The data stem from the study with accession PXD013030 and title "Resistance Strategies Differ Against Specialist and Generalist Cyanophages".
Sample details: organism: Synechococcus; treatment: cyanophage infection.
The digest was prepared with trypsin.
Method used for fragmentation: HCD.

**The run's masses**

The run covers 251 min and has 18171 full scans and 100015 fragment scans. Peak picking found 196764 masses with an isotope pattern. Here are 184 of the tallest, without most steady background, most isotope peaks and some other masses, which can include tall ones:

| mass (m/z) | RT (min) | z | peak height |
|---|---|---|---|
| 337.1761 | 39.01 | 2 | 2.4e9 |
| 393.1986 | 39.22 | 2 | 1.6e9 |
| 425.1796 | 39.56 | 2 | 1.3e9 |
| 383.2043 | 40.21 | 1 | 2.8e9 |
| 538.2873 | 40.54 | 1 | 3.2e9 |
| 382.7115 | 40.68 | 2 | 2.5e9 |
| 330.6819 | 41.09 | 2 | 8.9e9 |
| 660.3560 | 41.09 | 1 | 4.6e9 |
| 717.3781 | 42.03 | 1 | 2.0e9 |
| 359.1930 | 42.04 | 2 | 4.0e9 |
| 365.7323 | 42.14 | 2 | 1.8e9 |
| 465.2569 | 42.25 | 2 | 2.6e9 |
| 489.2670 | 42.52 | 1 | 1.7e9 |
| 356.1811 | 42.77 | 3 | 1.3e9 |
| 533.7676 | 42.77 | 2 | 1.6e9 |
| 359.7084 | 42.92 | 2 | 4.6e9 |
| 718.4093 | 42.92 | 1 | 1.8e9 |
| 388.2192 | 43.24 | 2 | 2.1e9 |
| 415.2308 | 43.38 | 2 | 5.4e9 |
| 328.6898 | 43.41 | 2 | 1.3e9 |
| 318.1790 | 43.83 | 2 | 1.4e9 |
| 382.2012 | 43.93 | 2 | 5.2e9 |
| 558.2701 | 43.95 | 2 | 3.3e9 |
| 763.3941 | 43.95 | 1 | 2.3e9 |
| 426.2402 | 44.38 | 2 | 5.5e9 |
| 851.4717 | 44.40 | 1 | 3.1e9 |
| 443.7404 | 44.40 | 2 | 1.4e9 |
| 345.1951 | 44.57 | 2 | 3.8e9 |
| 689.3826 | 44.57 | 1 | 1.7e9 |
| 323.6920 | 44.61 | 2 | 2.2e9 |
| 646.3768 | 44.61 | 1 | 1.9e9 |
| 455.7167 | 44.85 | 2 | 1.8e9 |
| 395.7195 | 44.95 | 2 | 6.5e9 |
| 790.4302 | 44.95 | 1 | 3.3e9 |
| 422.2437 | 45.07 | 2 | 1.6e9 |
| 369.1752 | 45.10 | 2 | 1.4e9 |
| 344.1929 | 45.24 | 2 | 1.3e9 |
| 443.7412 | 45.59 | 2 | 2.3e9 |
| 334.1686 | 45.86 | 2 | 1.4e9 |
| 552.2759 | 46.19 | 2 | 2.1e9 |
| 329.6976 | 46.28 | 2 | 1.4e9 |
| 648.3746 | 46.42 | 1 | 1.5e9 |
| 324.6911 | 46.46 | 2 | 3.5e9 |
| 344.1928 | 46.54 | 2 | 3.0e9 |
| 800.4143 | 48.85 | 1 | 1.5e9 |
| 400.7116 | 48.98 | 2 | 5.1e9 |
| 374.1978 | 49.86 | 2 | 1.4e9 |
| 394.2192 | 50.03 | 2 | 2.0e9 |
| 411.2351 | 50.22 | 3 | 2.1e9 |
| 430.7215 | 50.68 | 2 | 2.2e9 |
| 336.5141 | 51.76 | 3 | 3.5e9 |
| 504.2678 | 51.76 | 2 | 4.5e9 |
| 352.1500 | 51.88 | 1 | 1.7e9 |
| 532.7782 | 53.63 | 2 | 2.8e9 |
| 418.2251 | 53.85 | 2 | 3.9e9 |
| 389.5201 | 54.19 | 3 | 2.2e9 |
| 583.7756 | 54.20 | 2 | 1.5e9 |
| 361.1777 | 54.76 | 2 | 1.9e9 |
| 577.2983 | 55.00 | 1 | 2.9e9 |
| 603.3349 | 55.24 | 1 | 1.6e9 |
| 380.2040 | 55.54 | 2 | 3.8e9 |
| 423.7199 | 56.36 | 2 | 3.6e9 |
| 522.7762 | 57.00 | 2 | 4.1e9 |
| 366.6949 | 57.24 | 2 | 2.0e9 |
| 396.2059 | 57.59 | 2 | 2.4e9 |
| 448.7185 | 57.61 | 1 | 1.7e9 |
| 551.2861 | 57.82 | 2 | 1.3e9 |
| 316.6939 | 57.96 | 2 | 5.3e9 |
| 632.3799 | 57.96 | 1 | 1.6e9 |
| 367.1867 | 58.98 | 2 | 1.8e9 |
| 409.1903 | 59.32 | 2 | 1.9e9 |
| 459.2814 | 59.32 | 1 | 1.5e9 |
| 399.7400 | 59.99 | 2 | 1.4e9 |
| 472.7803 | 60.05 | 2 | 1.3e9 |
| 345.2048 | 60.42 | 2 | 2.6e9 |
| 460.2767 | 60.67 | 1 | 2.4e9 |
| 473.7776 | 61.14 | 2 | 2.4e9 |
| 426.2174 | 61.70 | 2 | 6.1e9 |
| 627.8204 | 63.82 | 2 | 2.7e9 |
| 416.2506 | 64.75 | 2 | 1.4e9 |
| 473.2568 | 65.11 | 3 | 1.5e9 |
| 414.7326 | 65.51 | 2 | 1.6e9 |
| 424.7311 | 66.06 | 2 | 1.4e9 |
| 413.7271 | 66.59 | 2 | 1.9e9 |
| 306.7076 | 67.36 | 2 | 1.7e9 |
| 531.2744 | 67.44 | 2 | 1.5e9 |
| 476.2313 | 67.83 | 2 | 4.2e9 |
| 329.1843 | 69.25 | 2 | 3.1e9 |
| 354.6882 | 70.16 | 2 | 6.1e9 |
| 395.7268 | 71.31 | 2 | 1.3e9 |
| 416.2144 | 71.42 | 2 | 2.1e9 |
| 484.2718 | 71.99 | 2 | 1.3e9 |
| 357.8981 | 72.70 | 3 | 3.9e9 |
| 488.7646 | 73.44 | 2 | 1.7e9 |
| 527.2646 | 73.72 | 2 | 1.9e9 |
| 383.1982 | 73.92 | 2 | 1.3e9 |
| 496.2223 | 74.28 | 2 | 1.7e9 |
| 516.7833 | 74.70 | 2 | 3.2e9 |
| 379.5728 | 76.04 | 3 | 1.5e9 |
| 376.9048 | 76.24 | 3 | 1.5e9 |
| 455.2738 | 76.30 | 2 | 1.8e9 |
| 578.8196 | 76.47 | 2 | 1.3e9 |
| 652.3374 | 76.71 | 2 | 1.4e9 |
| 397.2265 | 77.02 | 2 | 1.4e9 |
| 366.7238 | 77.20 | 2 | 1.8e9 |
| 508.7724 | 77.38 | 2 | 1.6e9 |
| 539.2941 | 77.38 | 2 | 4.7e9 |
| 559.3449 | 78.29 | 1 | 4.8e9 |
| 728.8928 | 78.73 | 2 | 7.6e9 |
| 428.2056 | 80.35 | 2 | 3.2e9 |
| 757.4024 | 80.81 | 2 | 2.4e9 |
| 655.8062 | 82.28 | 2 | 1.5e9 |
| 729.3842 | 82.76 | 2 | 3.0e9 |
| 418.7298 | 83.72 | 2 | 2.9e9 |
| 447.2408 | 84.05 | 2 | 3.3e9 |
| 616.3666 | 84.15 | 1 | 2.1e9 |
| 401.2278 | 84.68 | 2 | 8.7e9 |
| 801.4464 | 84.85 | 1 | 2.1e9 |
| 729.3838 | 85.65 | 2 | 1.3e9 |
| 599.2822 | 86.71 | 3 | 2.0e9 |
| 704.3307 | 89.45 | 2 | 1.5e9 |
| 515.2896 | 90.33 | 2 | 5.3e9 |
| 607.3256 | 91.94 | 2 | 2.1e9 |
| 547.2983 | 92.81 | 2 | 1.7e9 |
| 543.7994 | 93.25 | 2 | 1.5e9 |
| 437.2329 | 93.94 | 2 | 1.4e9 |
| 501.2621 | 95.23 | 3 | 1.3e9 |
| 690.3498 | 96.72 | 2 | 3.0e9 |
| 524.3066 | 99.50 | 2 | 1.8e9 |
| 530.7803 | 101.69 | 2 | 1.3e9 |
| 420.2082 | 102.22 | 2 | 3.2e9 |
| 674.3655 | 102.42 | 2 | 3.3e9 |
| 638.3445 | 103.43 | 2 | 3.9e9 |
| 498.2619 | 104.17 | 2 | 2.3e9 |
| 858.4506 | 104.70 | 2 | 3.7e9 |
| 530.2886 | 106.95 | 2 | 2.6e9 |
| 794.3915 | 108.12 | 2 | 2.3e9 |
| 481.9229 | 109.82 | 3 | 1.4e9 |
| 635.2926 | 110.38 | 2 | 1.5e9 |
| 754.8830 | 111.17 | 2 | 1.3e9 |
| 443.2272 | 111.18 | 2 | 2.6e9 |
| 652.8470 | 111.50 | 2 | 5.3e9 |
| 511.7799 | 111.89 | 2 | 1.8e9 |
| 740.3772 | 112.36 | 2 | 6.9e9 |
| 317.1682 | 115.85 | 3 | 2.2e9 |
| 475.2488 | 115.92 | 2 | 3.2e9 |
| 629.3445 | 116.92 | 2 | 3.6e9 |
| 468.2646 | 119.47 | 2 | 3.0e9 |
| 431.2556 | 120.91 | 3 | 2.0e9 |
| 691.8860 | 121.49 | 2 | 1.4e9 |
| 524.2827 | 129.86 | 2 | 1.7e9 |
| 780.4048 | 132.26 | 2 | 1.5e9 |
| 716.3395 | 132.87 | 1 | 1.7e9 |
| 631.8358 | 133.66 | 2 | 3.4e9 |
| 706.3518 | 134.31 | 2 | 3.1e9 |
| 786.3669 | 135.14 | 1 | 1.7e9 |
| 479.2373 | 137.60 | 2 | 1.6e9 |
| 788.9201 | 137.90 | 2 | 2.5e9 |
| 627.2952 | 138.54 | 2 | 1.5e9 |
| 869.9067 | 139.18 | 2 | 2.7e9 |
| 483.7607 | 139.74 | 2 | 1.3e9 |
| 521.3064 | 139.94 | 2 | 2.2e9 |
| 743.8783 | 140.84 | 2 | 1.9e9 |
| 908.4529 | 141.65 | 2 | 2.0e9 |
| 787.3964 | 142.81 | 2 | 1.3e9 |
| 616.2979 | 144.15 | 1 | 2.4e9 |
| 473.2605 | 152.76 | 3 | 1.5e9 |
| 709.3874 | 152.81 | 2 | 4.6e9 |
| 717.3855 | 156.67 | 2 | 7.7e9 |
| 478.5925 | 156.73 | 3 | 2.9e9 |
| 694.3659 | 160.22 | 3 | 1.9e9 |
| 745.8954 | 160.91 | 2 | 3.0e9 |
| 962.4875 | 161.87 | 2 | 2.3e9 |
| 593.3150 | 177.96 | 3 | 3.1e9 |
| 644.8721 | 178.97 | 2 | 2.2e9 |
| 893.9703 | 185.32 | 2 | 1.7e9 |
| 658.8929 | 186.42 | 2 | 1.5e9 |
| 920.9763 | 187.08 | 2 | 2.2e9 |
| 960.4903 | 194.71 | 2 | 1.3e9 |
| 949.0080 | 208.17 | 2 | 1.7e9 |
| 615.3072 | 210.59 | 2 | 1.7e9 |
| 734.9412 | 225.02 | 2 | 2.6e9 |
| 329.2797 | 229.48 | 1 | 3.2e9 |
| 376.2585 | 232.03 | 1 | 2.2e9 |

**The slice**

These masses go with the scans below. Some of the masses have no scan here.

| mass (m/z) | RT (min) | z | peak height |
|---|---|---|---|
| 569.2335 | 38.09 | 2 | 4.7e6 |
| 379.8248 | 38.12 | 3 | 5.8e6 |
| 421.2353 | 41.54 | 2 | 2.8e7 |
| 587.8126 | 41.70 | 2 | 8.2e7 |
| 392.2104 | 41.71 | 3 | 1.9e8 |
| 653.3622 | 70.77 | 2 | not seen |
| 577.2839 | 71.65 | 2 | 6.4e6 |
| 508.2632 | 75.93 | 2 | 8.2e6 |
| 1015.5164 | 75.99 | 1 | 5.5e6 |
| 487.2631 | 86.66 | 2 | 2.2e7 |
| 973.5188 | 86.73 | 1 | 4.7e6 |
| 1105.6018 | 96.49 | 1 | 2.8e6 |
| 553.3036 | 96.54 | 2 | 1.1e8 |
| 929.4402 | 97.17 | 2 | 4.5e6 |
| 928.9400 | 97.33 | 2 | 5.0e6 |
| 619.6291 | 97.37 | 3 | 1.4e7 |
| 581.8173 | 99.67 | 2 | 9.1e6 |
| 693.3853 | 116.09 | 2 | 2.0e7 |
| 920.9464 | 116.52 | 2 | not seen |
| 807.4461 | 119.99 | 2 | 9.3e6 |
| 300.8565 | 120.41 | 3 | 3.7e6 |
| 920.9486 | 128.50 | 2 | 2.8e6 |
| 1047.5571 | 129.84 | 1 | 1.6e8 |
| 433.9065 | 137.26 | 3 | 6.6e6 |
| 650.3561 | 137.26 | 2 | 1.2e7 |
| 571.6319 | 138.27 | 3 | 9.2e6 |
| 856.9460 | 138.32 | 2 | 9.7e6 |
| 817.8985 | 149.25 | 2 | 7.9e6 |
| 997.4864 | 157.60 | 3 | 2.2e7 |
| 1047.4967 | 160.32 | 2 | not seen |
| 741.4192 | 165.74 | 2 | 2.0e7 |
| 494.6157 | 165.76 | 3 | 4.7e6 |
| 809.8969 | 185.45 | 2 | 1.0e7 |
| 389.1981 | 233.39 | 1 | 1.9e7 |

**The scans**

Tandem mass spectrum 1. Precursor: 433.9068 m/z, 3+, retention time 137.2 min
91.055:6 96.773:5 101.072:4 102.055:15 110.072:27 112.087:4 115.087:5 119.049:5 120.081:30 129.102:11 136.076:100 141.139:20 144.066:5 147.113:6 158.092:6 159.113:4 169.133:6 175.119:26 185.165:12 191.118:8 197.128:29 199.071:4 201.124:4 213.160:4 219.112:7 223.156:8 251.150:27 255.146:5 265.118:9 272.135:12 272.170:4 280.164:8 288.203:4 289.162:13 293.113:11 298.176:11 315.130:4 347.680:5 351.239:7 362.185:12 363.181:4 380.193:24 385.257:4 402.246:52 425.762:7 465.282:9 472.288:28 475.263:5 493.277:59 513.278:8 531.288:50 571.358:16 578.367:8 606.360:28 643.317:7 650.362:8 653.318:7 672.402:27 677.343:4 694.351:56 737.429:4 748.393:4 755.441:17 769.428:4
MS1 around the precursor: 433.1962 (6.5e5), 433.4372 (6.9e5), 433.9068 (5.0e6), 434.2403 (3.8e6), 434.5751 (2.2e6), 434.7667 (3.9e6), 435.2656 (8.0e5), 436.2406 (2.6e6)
Peaks accounted for: {"136.076": "Y immonium", "493.277": "b4", "694.351": "y5", "402.246": "y3", "531.288": "y4", "606.360": "b5", "110.072": "H immonium", "251.150": "b2", "175.119": "y1", "380.193": "b3", "102.055": "E immonium", "289.162": "y2", "272.135": "y2-NH3", "362.185": "b3-H2O", "293.113": "int(YE)", "265.118": "int(YE-CO)", "465.282": "a4", "223.156": "a2", "578.367": "a5", "513.278": "y4-H2O", "158.092": "y1-NH3", "347.680": "y5 2+", "475.263": "b4-H2O", "112.087": "R-NH3 immonium", "769.428": "b6"}
Candidates, best first:
#1 HLELIYEINR, probability 99%

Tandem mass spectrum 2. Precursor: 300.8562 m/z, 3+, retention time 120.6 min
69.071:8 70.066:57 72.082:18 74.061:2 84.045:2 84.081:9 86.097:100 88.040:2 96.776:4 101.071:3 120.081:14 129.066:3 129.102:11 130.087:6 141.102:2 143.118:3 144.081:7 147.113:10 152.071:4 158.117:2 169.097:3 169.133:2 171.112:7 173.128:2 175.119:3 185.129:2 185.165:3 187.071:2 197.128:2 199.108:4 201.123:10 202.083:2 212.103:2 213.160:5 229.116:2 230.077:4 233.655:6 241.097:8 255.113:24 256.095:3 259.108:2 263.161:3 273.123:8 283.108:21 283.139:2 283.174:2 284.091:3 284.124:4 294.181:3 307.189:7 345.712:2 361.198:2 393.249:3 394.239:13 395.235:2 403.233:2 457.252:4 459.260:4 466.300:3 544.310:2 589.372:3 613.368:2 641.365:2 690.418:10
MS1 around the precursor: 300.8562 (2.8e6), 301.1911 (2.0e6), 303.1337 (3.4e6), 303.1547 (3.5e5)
Peaks accounted for: {"86.097": "L/I immonium", "70.066": "P immonium", "72.082": "V immonium", "394.239": "y7 2+", "690.418": "y6", "201.123": "int(TV)", "171.112": "int(PT-CO)", "199.108": "int(PT)", "459.260": "y4-NH3", "294.181": "b3-H2O", "589.372": "y5", "263.161": "y7 3+", "175.119": "y1", "74.061": "T immonium", "345.712": "y6 2+", "173.128": "int(TV-CO)", "197.128": "y5 3+"}
Candidates, best first:
#1 LPTLTTVR, probability 80%

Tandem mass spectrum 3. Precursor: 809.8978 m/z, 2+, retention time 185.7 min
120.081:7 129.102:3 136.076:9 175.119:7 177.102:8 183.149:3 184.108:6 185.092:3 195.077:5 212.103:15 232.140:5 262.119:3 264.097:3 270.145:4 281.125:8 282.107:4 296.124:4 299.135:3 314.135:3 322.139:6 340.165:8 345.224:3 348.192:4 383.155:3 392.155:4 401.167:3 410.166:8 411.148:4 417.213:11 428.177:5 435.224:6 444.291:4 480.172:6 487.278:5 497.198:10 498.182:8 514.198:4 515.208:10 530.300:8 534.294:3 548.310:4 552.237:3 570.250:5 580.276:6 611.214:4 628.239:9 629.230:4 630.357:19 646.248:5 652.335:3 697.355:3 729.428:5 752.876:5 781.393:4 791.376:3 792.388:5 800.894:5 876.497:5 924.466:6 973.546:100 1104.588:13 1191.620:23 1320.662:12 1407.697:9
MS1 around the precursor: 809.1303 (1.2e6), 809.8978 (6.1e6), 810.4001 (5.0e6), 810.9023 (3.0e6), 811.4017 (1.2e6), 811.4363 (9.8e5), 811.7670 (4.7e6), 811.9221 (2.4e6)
Peaks accounted for: {"973.546": "y9", "1191.620": "y11", "630.357": "y6", "212.103": "b2", "1104.588": "y10", "1320.662": "y12", "515.208": "b5", "497.198": "b5-H2O", "628.239": "b6-H2O", "1407.697": "y13", "281.125": "b3-H2O", "498.182": "b5-NH3", "410.166": "b4-H2O", "120.081": "F immonium", "175.119": "y1", "184.108": "a2", "428.177": "b4", "487.278": "y9 2+", "729.428": "y7", "195.077": "b2-NH3", "232.140": "y2", "752.876": "y14 2+", "646.248": "b6", "800.894": "parent-H2O 2+", "876.497": "y8", "444.291": "y4", "296.124": "int(PSE-H2O)", "411.148": "b4-NH3", "282.107": "b3-NH3", "345.224": "y3", "299.135": "b3", "314.135": "int(PSE)", "185.092": "int(PS)", "401.167": "int(PSES)"}
Candidates, best first:
#1 NPSESMPFVGEVLGR, probability 99%

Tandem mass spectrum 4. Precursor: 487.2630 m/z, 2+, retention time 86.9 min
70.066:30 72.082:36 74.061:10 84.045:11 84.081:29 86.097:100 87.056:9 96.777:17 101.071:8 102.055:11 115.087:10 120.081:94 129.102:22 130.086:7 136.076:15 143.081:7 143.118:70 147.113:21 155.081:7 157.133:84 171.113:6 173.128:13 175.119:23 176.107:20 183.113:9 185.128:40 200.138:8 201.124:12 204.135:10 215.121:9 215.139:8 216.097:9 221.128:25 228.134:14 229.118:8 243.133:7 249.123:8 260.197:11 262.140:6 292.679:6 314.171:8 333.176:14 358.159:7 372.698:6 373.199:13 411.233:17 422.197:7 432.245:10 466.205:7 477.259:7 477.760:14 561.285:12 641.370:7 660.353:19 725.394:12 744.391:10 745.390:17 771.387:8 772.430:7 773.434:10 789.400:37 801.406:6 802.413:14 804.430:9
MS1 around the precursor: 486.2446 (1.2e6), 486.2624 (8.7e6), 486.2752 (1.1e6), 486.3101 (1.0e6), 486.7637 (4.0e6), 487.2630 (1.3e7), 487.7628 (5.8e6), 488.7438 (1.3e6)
Peaks accounted for: {"86.097": "L/I immonium", "157.133": "a2", "185.128": "b2", "789.400": "y7", "72.082": "V immonium", "84.081": "K-NH3 immonium", "129.102": "y1-H2O", "147.113": "y1", "660.353": "y6", "333.176": "y3", "561.285": "y5", "84.045": "E-H2O immonium", "102.055": "E immonium", "432.245": "y4", "771.387": "y7-H2O", "314.171": "b3", "358.159": "int(EVE)", "130.086": "y1-NH3", "262.140": "y2"}
Candidates, best first:
#1 ALEVEVADK, probability 99%

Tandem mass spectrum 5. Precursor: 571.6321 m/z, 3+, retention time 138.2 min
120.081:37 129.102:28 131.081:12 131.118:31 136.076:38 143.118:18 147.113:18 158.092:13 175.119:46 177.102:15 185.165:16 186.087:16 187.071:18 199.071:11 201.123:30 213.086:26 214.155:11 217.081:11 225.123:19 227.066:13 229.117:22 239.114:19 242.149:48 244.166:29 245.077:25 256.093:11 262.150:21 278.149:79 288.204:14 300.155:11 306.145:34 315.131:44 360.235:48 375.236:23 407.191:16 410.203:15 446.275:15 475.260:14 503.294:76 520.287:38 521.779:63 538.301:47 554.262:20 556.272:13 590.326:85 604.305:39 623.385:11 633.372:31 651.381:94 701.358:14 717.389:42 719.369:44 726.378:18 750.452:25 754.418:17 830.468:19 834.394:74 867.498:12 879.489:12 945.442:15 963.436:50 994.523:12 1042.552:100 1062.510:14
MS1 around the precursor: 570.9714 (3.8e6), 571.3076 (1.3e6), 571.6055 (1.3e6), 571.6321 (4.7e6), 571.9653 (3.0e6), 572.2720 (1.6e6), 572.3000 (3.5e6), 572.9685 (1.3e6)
Peaks accounted for: {"651.381": "b6", "590.326": "y6", "503.294": "y5", "834.394": "y8", "963.436": "y9", "242.149": "int(GAL)", "538.301": "b5", "175.119": "y1", "719.369": "y7", "520.287": "b5-H2O", "633.372": "b6-H2O", "201.123": "int(LS)", "245.077": "int(ED)", "750.452": "b7", "375.236": "y3", "229.117": "int(VE)", "262.150": "y2", "239.114": "b2", "726.378": "b14 2+", "945.442": "y9-H2O", "446.275": "y4", "701.358": "y7-H2O", "1062.510": "y10", "227.066": "int(ED-H2O)", "158.092": "y1-NH3", "879.489": "b8", "994.523": "b9", "217.081": "int(ES)", "623.385": "a6", "199.071": "int(ES-H2O)"}
Candidates, best first:
#1 HTLSVLVEDESGALSR, probability 99%

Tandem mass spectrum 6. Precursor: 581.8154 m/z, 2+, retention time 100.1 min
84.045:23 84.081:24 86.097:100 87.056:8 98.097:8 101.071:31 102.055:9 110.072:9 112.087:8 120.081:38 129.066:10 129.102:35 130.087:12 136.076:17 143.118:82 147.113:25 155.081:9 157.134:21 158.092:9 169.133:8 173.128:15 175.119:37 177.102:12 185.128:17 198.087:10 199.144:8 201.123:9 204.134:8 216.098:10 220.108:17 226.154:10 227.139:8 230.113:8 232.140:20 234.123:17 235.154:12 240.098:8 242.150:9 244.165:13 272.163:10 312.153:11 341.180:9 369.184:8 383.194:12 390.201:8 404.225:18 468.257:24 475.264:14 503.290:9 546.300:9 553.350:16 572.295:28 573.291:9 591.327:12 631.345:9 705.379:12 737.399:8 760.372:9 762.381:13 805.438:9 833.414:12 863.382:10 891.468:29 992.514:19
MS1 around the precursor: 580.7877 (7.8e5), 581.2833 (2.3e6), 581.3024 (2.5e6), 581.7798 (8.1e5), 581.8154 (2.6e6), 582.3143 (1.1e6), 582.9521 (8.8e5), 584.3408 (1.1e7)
Peaks accounted for: {"86.097": "L/I immonium", "143.118": "a1", "120.081": "F immonium", "175.119": "y1", "891.468": "y8", "572.295": "b5", "992.514": "y9", "244.165": "a2", "591.327": "y5", "705.379": "y6", "272.163": "b2", "573.291": "parent-NH3 2+", "341.180": "b3-H2O", "158.092": "y1-NH3", "87.056": "N immonium", "112.087": "R-NH3 immonium"}
Candidates, best first:
#1 (+57.02)-ITSVNPTFAR, probability 85%

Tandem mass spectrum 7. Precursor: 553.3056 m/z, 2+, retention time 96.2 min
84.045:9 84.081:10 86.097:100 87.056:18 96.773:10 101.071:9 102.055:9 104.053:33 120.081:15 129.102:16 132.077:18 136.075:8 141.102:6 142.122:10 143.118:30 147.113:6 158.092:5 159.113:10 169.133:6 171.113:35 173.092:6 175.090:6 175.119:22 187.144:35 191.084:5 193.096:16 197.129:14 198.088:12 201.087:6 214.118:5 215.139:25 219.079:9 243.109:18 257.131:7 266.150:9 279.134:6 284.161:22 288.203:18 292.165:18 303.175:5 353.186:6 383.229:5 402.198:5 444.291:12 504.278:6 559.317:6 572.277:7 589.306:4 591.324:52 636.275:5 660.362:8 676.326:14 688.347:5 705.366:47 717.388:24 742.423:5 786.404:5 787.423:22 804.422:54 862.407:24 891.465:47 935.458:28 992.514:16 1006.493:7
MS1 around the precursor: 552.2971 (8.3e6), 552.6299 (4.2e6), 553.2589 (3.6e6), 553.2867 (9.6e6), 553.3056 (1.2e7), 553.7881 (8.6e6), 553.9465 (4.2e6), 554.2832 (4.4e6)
Against scan 6, this peptide measures about 57.02 Da lighter. Recurring here: that scan's y1, y5, y6, y8 and y9. Moved by the same mass: that scan's b2 to 215.139.
Peaks accounted for: {"86.097": "L/I immonium", "591.324": "y5", "705.366": "y6", "891.465": "y8", "187.144": "a2", "215.139": "b2", "175.119": "y1", "284.161": "b3-H2O", "87.056": "N immonium", "992.514": "y9", "120.081": "F immonium", "197.129": "b2-H2O", "353.186": "y6 2+", "402.198": "int(TSVN)", "214.118": "int(VN)", "158.092": "y1-NH3", "383.229": "b4-H2O"}
Candidates, best first:
#1 ITSVNPTFAR, probability 99%

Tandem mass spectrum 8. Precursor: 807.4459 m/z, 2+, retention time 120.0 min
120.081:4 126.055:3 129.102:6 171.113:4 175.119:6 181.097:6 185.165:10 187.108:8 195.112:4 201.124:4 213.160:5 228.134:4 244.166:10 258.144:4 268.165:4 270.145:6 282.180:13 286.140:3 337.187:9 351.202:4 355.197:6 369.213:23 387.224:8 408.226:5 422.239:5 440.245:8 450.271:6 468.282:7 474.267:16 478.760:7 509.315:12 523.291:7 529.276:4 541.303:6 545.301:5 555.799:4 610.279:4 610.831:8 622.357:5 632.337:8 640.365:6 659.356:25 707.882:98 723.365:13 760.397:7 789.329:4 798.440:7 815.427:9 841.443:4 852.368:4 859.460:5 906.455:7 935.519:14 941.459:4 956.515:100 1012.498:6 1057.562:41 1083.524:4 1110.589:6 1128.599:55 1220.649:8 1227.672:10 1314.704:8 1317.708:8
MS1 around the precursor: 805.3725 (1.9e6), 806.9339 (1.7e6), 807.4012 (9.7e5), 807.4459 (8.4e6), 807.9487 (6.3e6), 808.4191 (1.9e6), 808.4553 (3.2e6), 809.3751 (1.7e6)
Peaks accounted for: {"956.515": "y9", "1128.599": "y11", "1057.562": "y10", "369.213": "b4-H2O", "474.267": "y4", "282.180": "b3-H2O", "1227.672": "y12", "1314.704": "y13", "187.108": "b2", "632.337": "y6", "1220.649": "b13-NH3", "387.224": "b4", "798.440": "parent-H2O 2+", "468.282": "b5-H2O", "760.397": "y7", "478.760": "y9 2+", "175.119": "y1", "640.365": "b7-H2O", "1110.589": "y11-H2O", "270.145": "int(ATP)", "545.301": "y5", "859.460": "y8", "171.113": "int(VA)", "555.799": "y11-H2O 2+", "841.443": "y8-H2O", "258.144": "int(SVA)", "201.124": "int(SL)", "228.134": "int(VQ)"}
Candidates, best first:
#1 VSLSVATPVQSAPTTR, probability 99%

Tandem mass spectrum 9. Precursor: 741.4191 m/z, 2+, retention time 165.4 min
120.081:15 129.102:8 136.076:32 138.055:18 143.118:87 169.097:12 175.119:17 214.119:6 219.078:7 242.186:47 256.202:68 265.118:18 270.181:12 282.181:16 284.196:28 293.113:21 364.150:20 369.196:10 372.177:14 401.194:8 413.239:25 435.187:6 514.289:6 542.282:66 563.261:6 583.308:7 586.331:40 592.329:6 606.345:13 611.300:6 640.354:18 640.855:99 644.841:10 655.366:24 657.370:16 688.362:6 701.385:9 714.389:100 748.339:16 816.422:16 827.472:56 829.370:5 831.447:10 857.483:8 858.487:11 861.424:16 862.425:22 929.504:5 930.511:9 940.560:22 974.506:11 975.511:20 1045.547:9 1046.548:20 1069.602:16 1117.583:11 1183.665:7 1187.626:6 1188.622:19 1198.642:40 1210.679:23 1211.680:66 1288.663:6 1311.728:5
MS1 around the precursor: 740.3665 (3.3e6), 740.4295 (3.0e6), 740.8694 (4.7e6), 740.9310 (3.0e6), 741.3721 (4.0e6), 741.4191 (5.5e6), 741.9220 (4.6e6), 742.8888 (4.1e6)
Peaks accounted for: {"714.389": "y8", "143.118": "a1", "256.202": "a2", "542.282": "b4", "827.472": "y9", "1198.642": "y12", "586.331": "y6", "284.196": "b2", "413.239": "b3", "655.366": "b5", "940.560": "y10", "175.119": "y1", "657.370": "y7", "1069.602": "y11", "372.177": "int(LEE)", "169.097": "int(AP)", "514.289": "a4", "1311.728": "y13"}
Candidates, best first:
#1 (+57.02)-LLEEILGAPAGSVR, probability 85%

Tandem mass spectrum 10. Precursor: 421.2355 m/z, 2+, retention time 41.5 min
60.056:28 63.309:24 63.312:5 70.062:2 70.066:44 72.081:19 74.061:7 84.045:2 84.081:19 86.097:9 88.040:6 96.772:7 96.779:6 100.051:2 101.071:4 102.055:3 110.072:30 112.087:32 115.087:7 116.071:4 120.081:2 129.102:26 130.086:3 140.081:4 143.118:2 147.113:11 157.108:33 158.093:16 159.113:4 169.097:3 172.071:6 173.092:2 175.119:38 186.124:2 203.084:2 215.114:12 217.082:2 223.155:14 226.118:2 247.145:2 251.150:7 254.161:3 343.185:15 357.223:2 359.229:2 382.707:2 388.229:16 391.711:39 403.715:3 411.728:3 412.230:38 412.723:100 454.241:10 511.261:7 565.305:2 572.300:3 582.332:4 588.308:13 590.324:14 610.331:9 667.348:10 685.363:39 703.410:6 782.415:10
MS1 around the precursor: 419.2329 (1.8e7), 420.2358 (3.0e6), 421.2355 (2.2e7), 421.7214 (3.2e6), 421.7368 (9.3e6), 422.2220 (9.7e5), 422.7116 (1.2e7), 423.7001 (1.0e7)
Peaks accounted for: {"412.723": "parent-NH3 2+", "70.066": "P immonium", "685.363": "y7", "412.230": "parent-H2O 2+", "175.119": "y1", "157.108": "y1-H2O", "112.087": "R-NH3 immonium", "72.081": "V immonium", "388.229": "y4", "158.093": "y1-NH3", "343.185": "y7 2+", "588.308": "y6", "215.114": "y2-NH3", "667.348": "b7", "454.241": "b4", "610.331": "b6", "511.261": "b5", "582.332": "a6", "102.055": "E immonium", "169.097": "int(PA)", "254.161": "b2", "84.045": "E-H2O immonium"}
Candidates, best first:
#1 RPAEGVGR, probability 99%

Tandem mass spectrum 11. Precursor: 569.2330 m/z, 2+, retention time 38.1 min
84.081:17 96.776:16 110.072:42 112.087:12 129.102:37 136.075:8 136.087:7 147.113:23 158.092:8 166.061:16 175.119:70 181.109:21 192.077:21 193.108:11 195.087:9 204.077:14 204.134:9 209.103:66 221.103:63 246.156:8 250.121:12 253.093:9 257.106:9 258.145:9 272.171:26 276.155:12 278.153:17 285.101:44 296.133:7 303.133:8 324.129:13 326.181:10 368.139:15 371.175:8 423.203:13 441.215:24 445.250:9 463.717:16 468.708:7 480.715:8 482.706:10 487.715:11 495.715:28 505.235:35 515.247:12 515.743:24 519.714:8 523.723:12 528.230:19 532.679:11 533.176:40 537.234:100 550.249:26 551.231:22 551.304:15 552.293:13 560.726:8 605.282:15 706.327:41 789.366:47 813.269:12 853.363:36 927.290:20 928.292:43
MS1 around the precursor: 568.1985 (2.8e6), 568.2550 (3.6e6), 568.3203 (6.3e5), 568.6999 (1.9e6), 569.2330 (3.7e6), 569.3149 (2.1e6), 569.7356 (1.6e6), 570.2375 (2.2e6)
Peaks accounted for: {"537.234": "parent-CH4SO 2+", "175.119": "y1", "221.103": "b2-CH4SO", "789.366": "y7-CH4SO", "285.101": "b2", "110.072": "H immonium", "706.327": "y6", "853.363": "y7", "495.715": "y8 2+", "463.717": "y8-CH4SO 2+", "368.139": "b3-CH4SO", "605.282": "y5", "112.087": "R-NH3 immonium", "445.250": "y4", "257.106": "a2", "158.092": "y1-NH3", "246.156": "y2"}
Candidates, best first:
#1 M(+15.99)HM(+15.99)TC(+57.02)AQAR, probability 99%

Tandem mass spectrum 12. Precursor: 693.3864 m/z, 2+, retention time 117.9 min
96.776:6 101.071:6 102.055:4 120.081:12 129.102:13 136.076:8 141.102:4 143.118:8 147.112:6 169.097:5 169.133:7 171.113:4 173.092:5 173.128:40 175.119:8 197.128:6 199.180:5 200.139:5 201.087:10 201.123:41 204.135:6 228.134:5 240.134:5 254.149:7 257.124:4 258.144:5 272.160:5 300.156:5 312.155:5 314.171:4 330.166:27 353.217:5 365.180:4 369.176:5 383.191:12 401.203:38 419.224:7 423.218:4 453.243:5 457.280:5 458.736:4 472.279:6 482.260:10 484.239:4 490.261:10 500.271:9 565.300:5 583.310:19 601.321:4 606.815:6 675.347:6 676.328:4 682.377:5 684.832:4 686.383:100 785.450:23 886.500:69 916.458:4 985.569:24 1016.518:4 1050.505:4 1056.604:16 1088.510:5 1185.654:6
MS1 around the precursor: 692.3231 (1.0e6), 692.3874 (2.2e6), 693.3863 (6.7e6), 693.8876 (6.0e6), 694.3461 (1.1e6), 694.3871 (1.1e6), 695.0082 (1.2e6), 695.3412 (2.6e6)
Peaks accounted for: {"686.383": "y8", "886.500": "y10", "201.123": "b2", "173.128": "a2", "401.203": "b4", "330.166": "b3", "985.569": "y11", "785.450": "y9", "583.310": "b6-H2O", "1056.604": "y12", "129.102": "y1-H2O", "383.191": "b4-H2O", "201.087": "int(EA)", "490.261": "y6", "482.260": "b5-H2O", "500.271": "b5", "143.118": "int(AV-CO)", "419.224": "y5", "169.133": "int(VP-CO)", "254.149": "int(AVT-H2O)", "147.112": "y1", "197.128": "int(VP)", "1185.654": "y13", "472.279": "a5", "173.092": "int(EA-CO)", "272.160": "int(AVT)", "228.134": "int(VAG)", "682.377": "b7-H2O", "300.156": "int(EAV)", "453.243": "int(PVAGGA)", "312.155": "b3-H2O", "601.321": "b6", "102.055": "E immonium", "257.124": "int(AGGA)", "171.113": "int(AV)", "314.171": "int(LEA)"}
Candidates, best first:
#1 SLEAVTVPVAGGASK, probability 99%

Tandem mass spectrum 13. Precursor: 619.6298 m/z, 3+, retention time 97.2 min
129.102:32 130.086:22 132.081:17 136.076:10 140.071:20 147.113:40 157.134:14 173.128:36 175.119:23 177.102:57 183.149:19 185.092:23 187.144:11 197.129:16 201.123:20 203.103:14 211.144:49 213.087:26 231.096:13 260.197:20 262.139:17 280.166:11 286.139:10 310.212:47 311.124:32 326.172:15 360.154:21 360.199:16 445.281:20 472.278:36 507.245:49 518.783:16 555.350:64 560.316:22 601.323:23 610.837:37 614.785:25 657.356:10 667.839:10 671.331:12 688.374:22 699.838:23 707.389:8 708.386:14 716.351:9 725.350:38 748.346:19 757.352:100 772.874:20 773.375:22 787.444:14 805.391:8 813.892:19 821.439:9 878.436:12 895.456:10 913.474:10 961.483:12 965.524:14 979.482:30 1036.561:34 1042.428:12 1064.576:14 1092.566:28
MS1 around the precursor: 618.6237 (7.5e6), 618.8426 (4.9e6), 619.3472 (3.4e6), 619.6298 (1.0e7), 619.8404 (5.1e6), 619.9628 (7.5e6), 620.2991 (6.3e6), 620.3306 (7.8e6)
Peaks accounted for: {"757.352": "y14 2+", "147.113": "y1", "725.350": "y14-CH4SO 2+", "472.278": "y4", "129.102": "y1-H2O", "213.087": "b2-H2O", "614.785": "y11 2+", "699.838": "y13 2+", "130.086": "y1-NH3", "813.892": "y15 2+", "748.346": "y14-H2O 2+", "262.139": "y2", "326.172": "b3-H2O", "203.103": "a2", "231.096": "b2", "671.331": "y12 2+", "878.436": "y8-NH3", "667.839": "y13-CH4SO 2+", "286.139": "int(LN(+0.98)G)", "657.356": "y6", "895.456": "y8"}
Candidates, best first:
#1 ETLN(+0.98)GLM(+15.99)ADHTGQPLDK, probability 90%

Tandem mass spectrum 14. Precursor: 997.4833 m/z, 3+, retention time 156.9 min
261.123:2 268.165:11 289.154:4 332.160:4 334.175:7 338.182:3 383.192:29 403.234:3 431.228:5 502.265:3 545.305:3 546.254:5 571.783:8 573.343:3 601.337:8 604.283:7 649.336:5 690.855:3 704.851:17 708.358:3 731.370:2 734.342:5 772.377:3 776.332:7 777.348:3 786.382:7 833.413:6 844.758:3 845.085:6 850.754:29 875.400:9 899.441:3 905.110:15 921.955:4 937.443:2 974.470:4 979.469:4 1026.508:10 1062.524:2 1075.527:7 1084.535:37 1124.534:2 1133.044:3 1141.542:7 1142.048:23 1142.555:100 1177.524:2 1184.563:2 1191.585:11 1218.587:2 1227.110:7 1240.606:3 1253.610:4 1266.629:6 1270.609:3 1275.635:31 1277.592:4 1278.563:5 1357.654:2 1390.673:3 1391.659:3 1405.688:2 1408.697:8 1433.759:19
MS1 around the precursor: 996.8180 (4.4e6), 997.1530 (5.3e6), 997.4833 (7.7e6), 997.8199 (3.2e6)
Peaks accounted for: nothing assigned
Candidates, best first: unknown

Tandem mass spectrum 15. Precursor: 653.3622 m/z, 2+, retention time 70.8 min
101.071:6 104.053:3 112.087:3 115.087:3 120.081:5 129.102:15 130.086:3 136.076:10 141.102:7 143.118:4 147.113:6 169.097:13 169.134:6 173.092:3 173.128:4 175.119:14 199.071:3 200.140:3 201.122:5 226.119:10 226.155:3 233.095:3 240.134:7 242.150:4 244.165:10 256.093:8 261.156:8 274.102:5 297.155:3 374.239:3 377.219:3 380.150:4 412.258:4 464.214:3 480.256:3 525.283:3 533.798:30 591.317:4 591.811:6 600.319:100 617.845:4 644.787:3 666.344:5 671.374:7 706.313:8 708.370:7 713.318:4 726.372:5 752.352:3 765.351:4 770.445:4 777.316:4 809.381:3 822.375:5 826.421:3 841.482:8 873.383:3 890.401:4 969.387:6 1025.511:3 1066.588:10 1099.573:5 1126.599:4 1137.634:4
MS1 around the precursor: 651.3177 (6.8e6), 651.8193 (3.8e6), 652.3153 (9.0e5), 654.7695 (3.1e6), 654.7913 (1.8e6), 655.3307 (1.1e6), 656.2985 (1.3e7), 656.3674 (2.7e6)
Peaks accounted for: {"533.798": "y11 2+", "129.102": "y1-H2O", "169.097": "b2", "244.165": "y2", "1066.588": "y11", "841.482": "y9", "671.374": "y7", "240.134": "b3", "141.102": "a2", "101.071": "Q immonium", "147.113": "y1", "770.445": "y8", "412.258": "y4", "617.845": "y13 2+", "1137.634": "y12", "297.155": "int(APQ)", "130.086": "y1-NH3", "525.283": "y11-NH3 2+", "226.155": "y2-H2O"}
Candidates, best first:
#1 APAPQAVTSAPAPK, probability 99%

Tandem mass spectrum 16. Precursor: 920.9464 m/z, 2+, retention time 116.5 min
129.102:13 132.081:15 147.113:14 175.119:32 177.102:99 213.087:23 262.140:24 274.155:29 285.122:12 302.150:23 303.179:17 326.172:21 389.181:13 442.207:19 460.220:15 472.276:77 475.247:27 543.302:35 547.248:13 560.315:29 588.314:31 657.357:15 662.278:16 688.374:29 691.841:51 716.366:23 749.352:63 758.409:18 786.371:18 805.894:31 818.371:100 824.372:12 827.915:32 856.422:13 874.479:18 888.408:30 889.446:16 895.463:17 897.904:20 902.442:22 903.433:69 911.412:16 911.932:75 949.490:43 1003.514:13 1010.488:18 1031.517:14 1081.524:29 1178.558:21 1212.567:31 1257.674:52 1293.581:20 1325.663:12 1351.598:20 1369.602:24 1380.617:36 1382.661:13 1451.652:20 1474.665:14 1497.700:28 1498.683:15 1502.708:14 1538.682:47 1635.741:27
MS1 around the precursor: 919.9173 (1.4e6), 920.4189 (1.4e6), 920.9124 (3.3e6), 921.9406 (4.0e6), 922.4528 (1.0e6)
Relative to scan 13, the neutral mass is about 15.99 Da lighter. Recurring here: scan 13's y1, y2, y4, y6 and y8. Shifted by that mass, divided by the ion's charge: scan 13's y13 2+ to 691.841, y14 2+ to 749.352, y15 2+ to 805.894.
Peaks accounted for: {"472.276": "y4", "911.932": "parent-H2O 2+", "749.352": "y14 2+", "691.841": "y13 2+", "1212.567": "y11", "805.894": "y15 2+", "1081.524": "y10", "1497.700": "y14", "262.140": "y2", "1369.602": "b13", "213.087": "b2-H2O", "302.150": "int(GLM)", "326.172": "b3-H2O", "1351.598": "b13-H2O", "1010.488": "y9", "758.409": "y7", "895.463": "y8", "657.357": "y6", "147.113": "y1", "1382.661": "y13", "856.422": "y16 2+", "129.102": "y1-H2O", "1325.663": "y12"}
Candidates, best first:
#1 ETLN(+0.98)GLMADHTGQPLDK, probability 99%

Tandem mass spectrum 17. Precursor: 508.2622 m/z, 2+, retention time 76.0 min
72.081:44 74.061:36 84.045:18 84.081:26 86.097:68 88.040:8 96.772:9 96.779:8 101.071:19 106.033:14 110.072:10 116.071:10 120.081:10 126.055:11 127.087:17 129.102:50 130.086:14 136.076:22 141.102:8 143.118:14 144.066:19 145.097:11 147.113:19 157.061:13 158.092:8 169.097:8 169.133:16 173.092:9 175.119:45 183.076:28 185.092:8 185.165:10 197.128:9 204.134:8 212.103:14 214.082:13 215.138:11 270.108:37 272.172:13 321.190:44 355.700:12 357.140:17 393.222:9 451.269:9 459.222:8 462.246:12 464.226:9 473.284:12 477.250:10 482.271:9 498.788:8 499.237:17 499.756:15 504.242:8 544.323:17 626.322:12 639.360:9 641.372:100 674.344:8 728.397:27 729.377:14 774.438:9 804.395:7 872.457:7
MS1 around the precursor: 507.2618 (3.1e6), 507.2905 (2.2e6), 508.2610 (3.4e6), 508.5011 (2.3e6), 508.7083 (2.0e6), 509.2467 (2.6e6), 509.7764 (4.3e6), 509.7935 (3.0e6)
Peaks accounted for: {"641.372": "y6", "86.097": "L/I immonium", "175.119": "y1", "321.190": "y6 2+", "270.108": "b3-H2O", "74.061": "T immonium", "183.076": "b2-H2O", "144.066": "b1", "544.323": "y5", "357.140": "b4-H2O", "473.284": "y4", "355.700": "y7-H2O 2+", "116.071": "a1", "173.092": "a2", "141.102": "int(PA-CO)", "169.097": "int(PA)", "185.092": "int(SP)", "158.092": "y1-NH3", "872.457": "y9"}
Candidates, best first:
#1 (+42.01)-TGSSPALNAR, probability 99%

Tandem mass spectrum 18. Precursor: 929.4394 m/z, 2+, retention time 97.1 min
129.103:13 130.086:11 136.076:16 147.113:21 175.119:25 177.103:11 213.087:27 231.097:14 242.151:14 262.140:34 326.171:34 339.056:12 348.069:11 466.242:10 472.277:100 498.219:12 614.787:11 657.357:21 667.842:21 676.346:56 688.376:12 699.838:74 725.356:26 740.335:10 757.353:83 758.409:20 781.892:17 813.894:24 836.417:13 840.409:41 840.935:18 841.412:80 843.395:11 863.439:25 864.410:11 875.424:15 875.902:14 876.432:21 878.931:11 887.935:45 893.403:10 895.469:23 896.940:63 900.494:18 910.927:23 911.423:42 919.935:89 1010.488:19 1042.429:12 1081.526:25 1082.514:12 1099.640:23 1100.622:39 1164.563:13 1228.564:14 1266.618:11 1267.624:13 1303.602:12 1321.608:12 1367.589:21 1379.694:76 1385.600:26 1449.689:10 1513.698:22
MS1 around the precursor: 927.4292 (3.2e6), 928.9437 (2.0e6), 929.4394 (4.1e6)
Peaks accounted for: {"472.277": "y4", "919.935": "parent-H2O 2+", "757.353": "y14 2+", "699.838": "y13 2+", "896.940": "parent-CH4SO 2+", "262.140": "y2", "326.171": "b3-H2O", "213.087": "b2-H2O", "1385.600": "b13", "725.356": "y14-CH4SO 2+", "1081.526": "y10", "813.894": "y15 2+", "895.469": "y8", "1513.698": "y14", "147.113": "y1", "1367.589": "b13-H2O", "657.357": "y6", "667.842": "y13-CH4SO 2+", "758.409": "y7", "1010.488": "y9", "781.892": "y15-CH4SO 2+", "231.097": "b2", "1228.564": "y11", "129.103": "y1-H2O", "1164.563": "y11-CH4SO", "1321.608": "b13-CH4SO", "498.219": "b5-H2O", "130.086": "y1-NH3", "614.787": "y11 2+", "864.410": "y16 2+", "1449.689": "y14-CH4SO"}
Candidates, best first:
#1 ETLN(+0.98)GLM(+15.99)ADHTGQPLDK at M+1, probability 90%

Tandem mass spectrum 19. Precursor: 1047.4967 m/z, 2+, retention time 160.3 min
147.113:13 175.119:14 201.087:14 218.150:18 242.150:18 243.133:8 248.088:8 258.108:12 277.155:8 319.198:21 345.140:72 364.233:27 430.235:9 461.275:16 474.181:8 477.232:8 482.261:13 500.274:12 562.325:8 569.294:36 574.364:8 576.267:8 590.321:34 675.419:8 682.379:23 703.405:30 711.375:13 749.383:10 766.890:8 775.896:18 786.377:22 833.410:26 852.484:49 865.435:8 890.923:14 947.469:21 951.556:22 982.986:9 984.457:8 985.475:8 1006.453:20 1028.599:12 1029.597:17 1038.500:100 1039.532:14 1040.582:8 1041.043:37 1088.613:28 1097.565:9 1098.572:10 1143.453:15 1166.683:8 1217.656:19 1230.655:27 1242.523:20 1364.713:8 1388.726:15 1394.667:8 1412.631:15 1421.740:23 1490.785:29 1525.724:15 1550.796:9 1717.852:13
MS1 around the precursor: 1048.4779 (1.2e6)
Peaks accounted for: {"1038.500": "parent-H2O 2+", "852.484": "y8", "569.294": "y5", "1088.613": "y10", "833.410": "y15 2+", "1421.740": "y13", "682.379": "y6", "951.556": "y9", "947.469": "y17 2+", "319.198": "y3", "1242.523": "b11", "1217.656": "y11", "775.896": "y14 2+", "218.150": "y2", "1143.453": "b10", "1412.631": "b13", "1525.724": "b14", "201.087": "b2", "890.923": "y16 2+", "711.375": "y13 2+", "147.113": "y1", "482.261": "y4", "982.986": "y18 2+", "1550.796": "y14", "766.890": "y14-H2O 2+", "1364.713": "y12"}
Candidates, best first:
#1 EALDDEGFEHVGIISYTAK, probability 90%

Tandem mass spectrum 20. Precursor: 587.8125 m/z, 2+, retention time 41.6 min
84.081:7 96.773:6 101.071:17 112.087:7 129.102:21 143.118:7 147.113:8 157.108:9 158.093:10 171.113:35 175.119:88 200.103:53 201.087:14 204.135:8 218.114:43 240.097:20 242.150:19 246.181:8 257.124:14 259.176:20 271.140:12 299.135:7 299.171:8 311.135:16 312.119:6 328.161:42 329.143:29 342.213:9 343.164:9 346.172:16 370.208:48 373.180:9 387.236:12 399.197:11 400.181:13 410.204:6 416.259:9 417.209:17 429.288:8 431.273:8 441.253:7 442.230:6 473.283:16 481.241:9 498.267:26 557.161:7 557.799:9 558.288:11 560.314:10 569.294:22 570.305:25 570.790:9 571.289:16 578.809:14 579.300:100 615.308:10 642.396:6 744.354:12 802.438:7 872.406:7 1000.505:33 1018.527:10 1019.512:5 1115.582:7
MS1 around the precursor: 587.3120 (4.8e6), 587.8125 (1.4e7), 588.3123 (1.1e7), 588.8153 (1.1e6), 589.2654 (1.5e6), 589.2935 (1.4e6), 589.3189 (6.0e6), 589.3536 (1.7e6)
Peaks accounted for: {"579.300": "parent-NH3 2+", "175.119": "y1", "1000.505": "b8", "101.071": "Q immonium", "578.809": "parent-H2O 2+", "744.354": "b6", "1018.527": "y8", "158.093": "y1-NH3", "615.308": "b5", "560.314": "y4", "157.108": "y1-H2O", "373.180": "b3", "431.273": "y3", "112.087": "R-NH3 immonium", "802.438": "y6", "872.406": "b7", "84.081": "K-NH3 immonium"}
Candidates, best first:
#1 RSELEEQKR, probability 99%

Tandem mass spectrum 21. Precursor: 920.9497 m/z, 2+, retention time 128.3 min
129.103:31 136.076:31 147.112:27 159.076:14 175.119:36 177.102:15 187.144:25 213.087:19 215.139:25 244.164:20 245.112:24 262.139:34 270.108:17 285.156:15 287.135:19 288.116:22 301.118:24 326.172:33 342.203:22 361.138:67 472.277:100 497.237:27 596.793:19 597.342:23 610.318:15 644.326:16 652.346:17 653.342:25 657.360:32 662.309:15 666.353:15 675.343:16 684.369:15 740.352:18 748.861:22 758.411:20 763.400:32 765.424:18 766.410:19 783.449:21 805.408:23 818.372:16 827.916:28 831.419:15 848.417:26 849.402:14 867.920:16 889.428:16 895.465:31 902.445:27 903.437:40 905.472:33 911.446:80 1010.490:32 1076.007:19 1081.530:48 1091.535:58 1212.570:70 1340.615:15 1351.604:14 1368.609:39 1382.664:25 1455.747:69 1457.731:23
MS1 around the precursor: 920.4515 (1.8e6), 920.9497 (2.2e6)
Peaks accounted for: {"472.277": "y4", "911.446": "parent-H2O 2+", "1212.570": "y11", "1081.530": "y10", "1368.609": "b13", "262.139": "y2", "326.172": "b3-H2O", "657.360": "y6", "1010.490": "y9", "129.103": "y1-H2O", "895.465": "y8", "497.237": "b5-H2O", "147.112": "y1", "1382.664": "y13", "187.144": "int(TL-CO)", "215.139": "int(TL)", "245.112": "y2-NH3", "805.408": "y15 2+", "748.861": "y14 2+", "758.411": "y7", "213.087": "b2-H2O", "287.135": "int(TGQ)", "740.352": "y14-NH3 2+", "285.156": "int(LNG)", "610.318": "b6-H2O", "1351.604": "b13-NH3", "159.076": "int(TG)"}
Candidates, best first:
#1 ETLNGLMADHTGQPLDK at M+1, probability 99%

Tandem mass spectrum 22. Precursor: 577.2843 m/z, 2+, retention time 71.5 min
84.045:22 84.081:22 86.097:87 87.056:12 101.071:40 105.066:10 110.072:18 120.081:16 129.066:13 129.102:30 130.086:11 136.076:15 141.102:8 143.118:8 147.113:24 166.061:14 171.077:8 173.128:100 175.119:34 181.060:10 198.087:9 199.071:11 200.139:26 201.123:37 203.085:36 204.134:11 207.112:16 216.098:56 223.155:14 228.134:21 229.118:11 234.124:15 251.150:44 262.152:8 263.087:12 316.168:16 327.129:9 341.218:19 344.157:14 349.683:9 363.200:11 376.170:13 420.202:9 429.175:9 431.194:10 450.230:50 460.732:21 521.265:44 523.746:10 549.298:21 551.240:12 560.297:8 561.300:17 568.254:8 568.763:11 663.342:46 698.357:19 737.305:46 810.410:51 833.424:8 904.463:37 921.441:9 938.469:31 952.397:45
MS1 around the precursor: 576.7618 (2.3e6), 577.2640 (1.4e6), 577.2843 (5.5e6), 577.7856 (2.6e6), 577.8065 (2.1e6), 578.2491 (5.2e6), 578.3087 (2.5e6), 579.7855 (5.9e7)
Peaks accounted for: {"216.098": "b2", "810.410": "y7", "450.230": "y4", "663.342": "y6", "101.071": "Q immonium", "175.119": "y1", "938.469": "y8", "84.045": "Q-NH3 immonium", "460.732": "y8-H2O 2+", "549.298": "y5", "120.081": "F immonium", "344.157": "b3", "87.056": "N immonium", "199.071": "b2-NH3", "363.200": "y3", "198.087": "b2-H2O", "921.441": "y8-NH3", "327.129": "b3-NH3", "262.152": "y2"}
Candidates, best first:
#1 TNQFNVSTSR, probability 99%
Likely also present: SISQGEMMNR/2 at m/z 576.76, with b2 201.123, y3 420.202, y4 551.240, y6 737.305, y8 952.397

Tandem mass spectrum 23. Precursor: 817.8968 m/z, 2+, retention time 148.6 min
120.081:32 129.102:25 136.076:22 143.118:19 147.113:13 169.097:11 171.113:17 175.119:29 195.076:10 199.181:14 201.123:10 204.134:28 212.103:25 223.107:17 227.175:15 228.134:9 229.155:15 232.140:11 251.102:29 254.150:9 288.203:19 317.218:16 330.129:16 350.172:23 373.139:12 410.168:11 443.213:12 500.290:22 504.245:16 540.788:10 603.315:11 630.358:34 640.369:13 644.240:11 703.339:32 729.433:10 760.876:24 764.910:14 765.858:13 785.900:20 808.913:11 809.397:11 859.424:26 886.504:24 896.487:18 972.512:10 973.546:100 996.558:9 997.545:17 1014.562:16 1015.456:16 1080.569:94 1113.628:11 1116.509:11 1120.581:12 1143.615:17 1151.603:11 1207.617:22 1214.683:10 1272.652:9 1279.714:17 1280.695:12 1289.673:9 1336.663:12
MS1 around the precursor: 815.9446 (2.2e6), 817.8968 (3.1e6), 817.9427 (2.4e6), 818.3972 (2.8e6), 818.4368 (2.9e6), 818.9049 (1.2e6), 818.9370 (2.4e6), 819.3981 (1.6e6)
Against scan 3, this peptide measures about 16.00 Da heavier. Shared peaks include that scan's b2, y1, y2, y6, y7 and y9. Moved by the same mass, divided by the ion's charge: that scan's y10 to 1120.581, y11 to 1207.617, y12 to 1336.663, y14 2+ to 760.876.
Peaks accounted for: {"973.546": "y9", "630.358": "y6", "703.339": "y13-H2O 2+", "120.081": "F immonium", "175.119": "y1", "212.103": "b2", "760.876": "y14 2+", "1207.617": "y11", "785.900": "parent-CH4SO 2+", "1143.615": "y11-CH4SO", "1120.581": "y10", "1336.663": "y12", "410.168": "b4-H2O", "232.140": "y2", "644.240": "b6-H2O", "729.433": "y7", "195.076": "b2-NH3", "1272.652": "y12-CH4SO"}
Candidates, best first:
#1 NPSESM(+15.99)PFVGEVLGR, probability 99%

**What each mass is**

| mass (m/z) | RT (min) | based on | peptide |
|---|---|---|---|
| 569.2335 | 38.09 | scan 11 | M(+15.99)HM(+15.99)TC(+57.02)AQAR |
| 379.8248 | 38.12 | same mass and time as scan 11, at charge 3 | M(+15.99)HM(+15.99)TC(+57.02)AQAR |
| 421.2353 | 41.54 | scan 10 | RPAEGVGR |
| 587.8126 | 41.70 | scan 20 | RSELEEQKR |
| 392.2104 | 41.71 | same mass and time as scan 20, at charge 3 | RSELEEQKR |
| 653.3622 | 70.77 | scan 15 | APAPQAVTSAPAPK |
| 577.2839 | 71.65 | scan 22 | TNQFNVSTSR |
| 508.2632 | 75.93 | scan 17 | (+42.01)-TGSSPALNAR |
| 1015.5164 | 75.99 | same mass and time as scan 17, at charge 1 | (+42.01)-TGSSPALNAR |
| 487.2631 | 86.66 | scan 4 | ALEVEVADK |
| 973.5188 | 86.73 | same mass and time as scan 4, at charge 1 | ALEVEVADK |
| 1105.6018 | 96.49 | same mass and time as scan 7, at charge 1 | ITSVNPTFAR |
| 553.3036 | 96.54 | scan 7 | ITSVNPTFAR |
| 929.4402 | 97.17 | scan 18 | ETLN(+0.98)GLM(+15.99)ADHTGQPLDK at M+1 |
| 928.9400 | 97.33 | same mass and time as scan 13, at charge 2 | ETLN(+0.98)GLM(+15.99)ADHTGQPLDK |
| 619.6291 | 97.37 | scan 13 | ETLN(+0.98)GLM(+15.99)ADHTGQPLDK |
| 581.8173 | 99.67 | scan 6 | (+57.02)-ITSVNPTFAR |
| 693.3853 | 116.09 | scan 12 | SLEAVTVPVAGGASK |
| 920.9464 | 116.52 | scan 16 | ETLN(+0.98)GLMADHTGQPLDK |
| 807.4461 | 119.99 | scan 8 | VSLSVATPVQSAPTTR |
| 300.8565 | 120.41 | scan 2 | LPTLTTVR (uncertain) |
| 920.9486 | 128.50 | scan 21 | ETLNGLMADHTGQPLDK at M+1 |
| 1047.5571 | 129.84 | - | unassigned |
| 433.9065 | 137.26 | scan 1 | HLELIYEINR |
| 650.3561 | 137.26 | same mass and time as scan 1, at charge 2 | HLELIYEINR |
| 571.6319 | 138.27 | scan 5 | HTLSVLVEDESGALSR |
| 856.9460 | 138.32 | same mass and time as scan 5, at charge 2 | HTLSVLVEDESGALSR |
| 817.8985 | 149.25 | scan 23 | NPSESM(+15.99)PFVGEVLGR |
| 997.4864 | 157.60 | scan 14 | unassigned |
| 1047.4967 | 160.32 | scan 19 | EALDDEGFEHVGIISYTAK |
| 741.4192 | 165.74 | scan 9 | (+57.02)-LLEEILGAPAGSVR |
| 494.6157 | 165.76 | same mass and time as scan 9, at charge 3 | (+57.02)-LLEEILGAPAGSVR |
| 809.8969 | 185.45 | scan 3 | NPSESMPFVGEVLGR |
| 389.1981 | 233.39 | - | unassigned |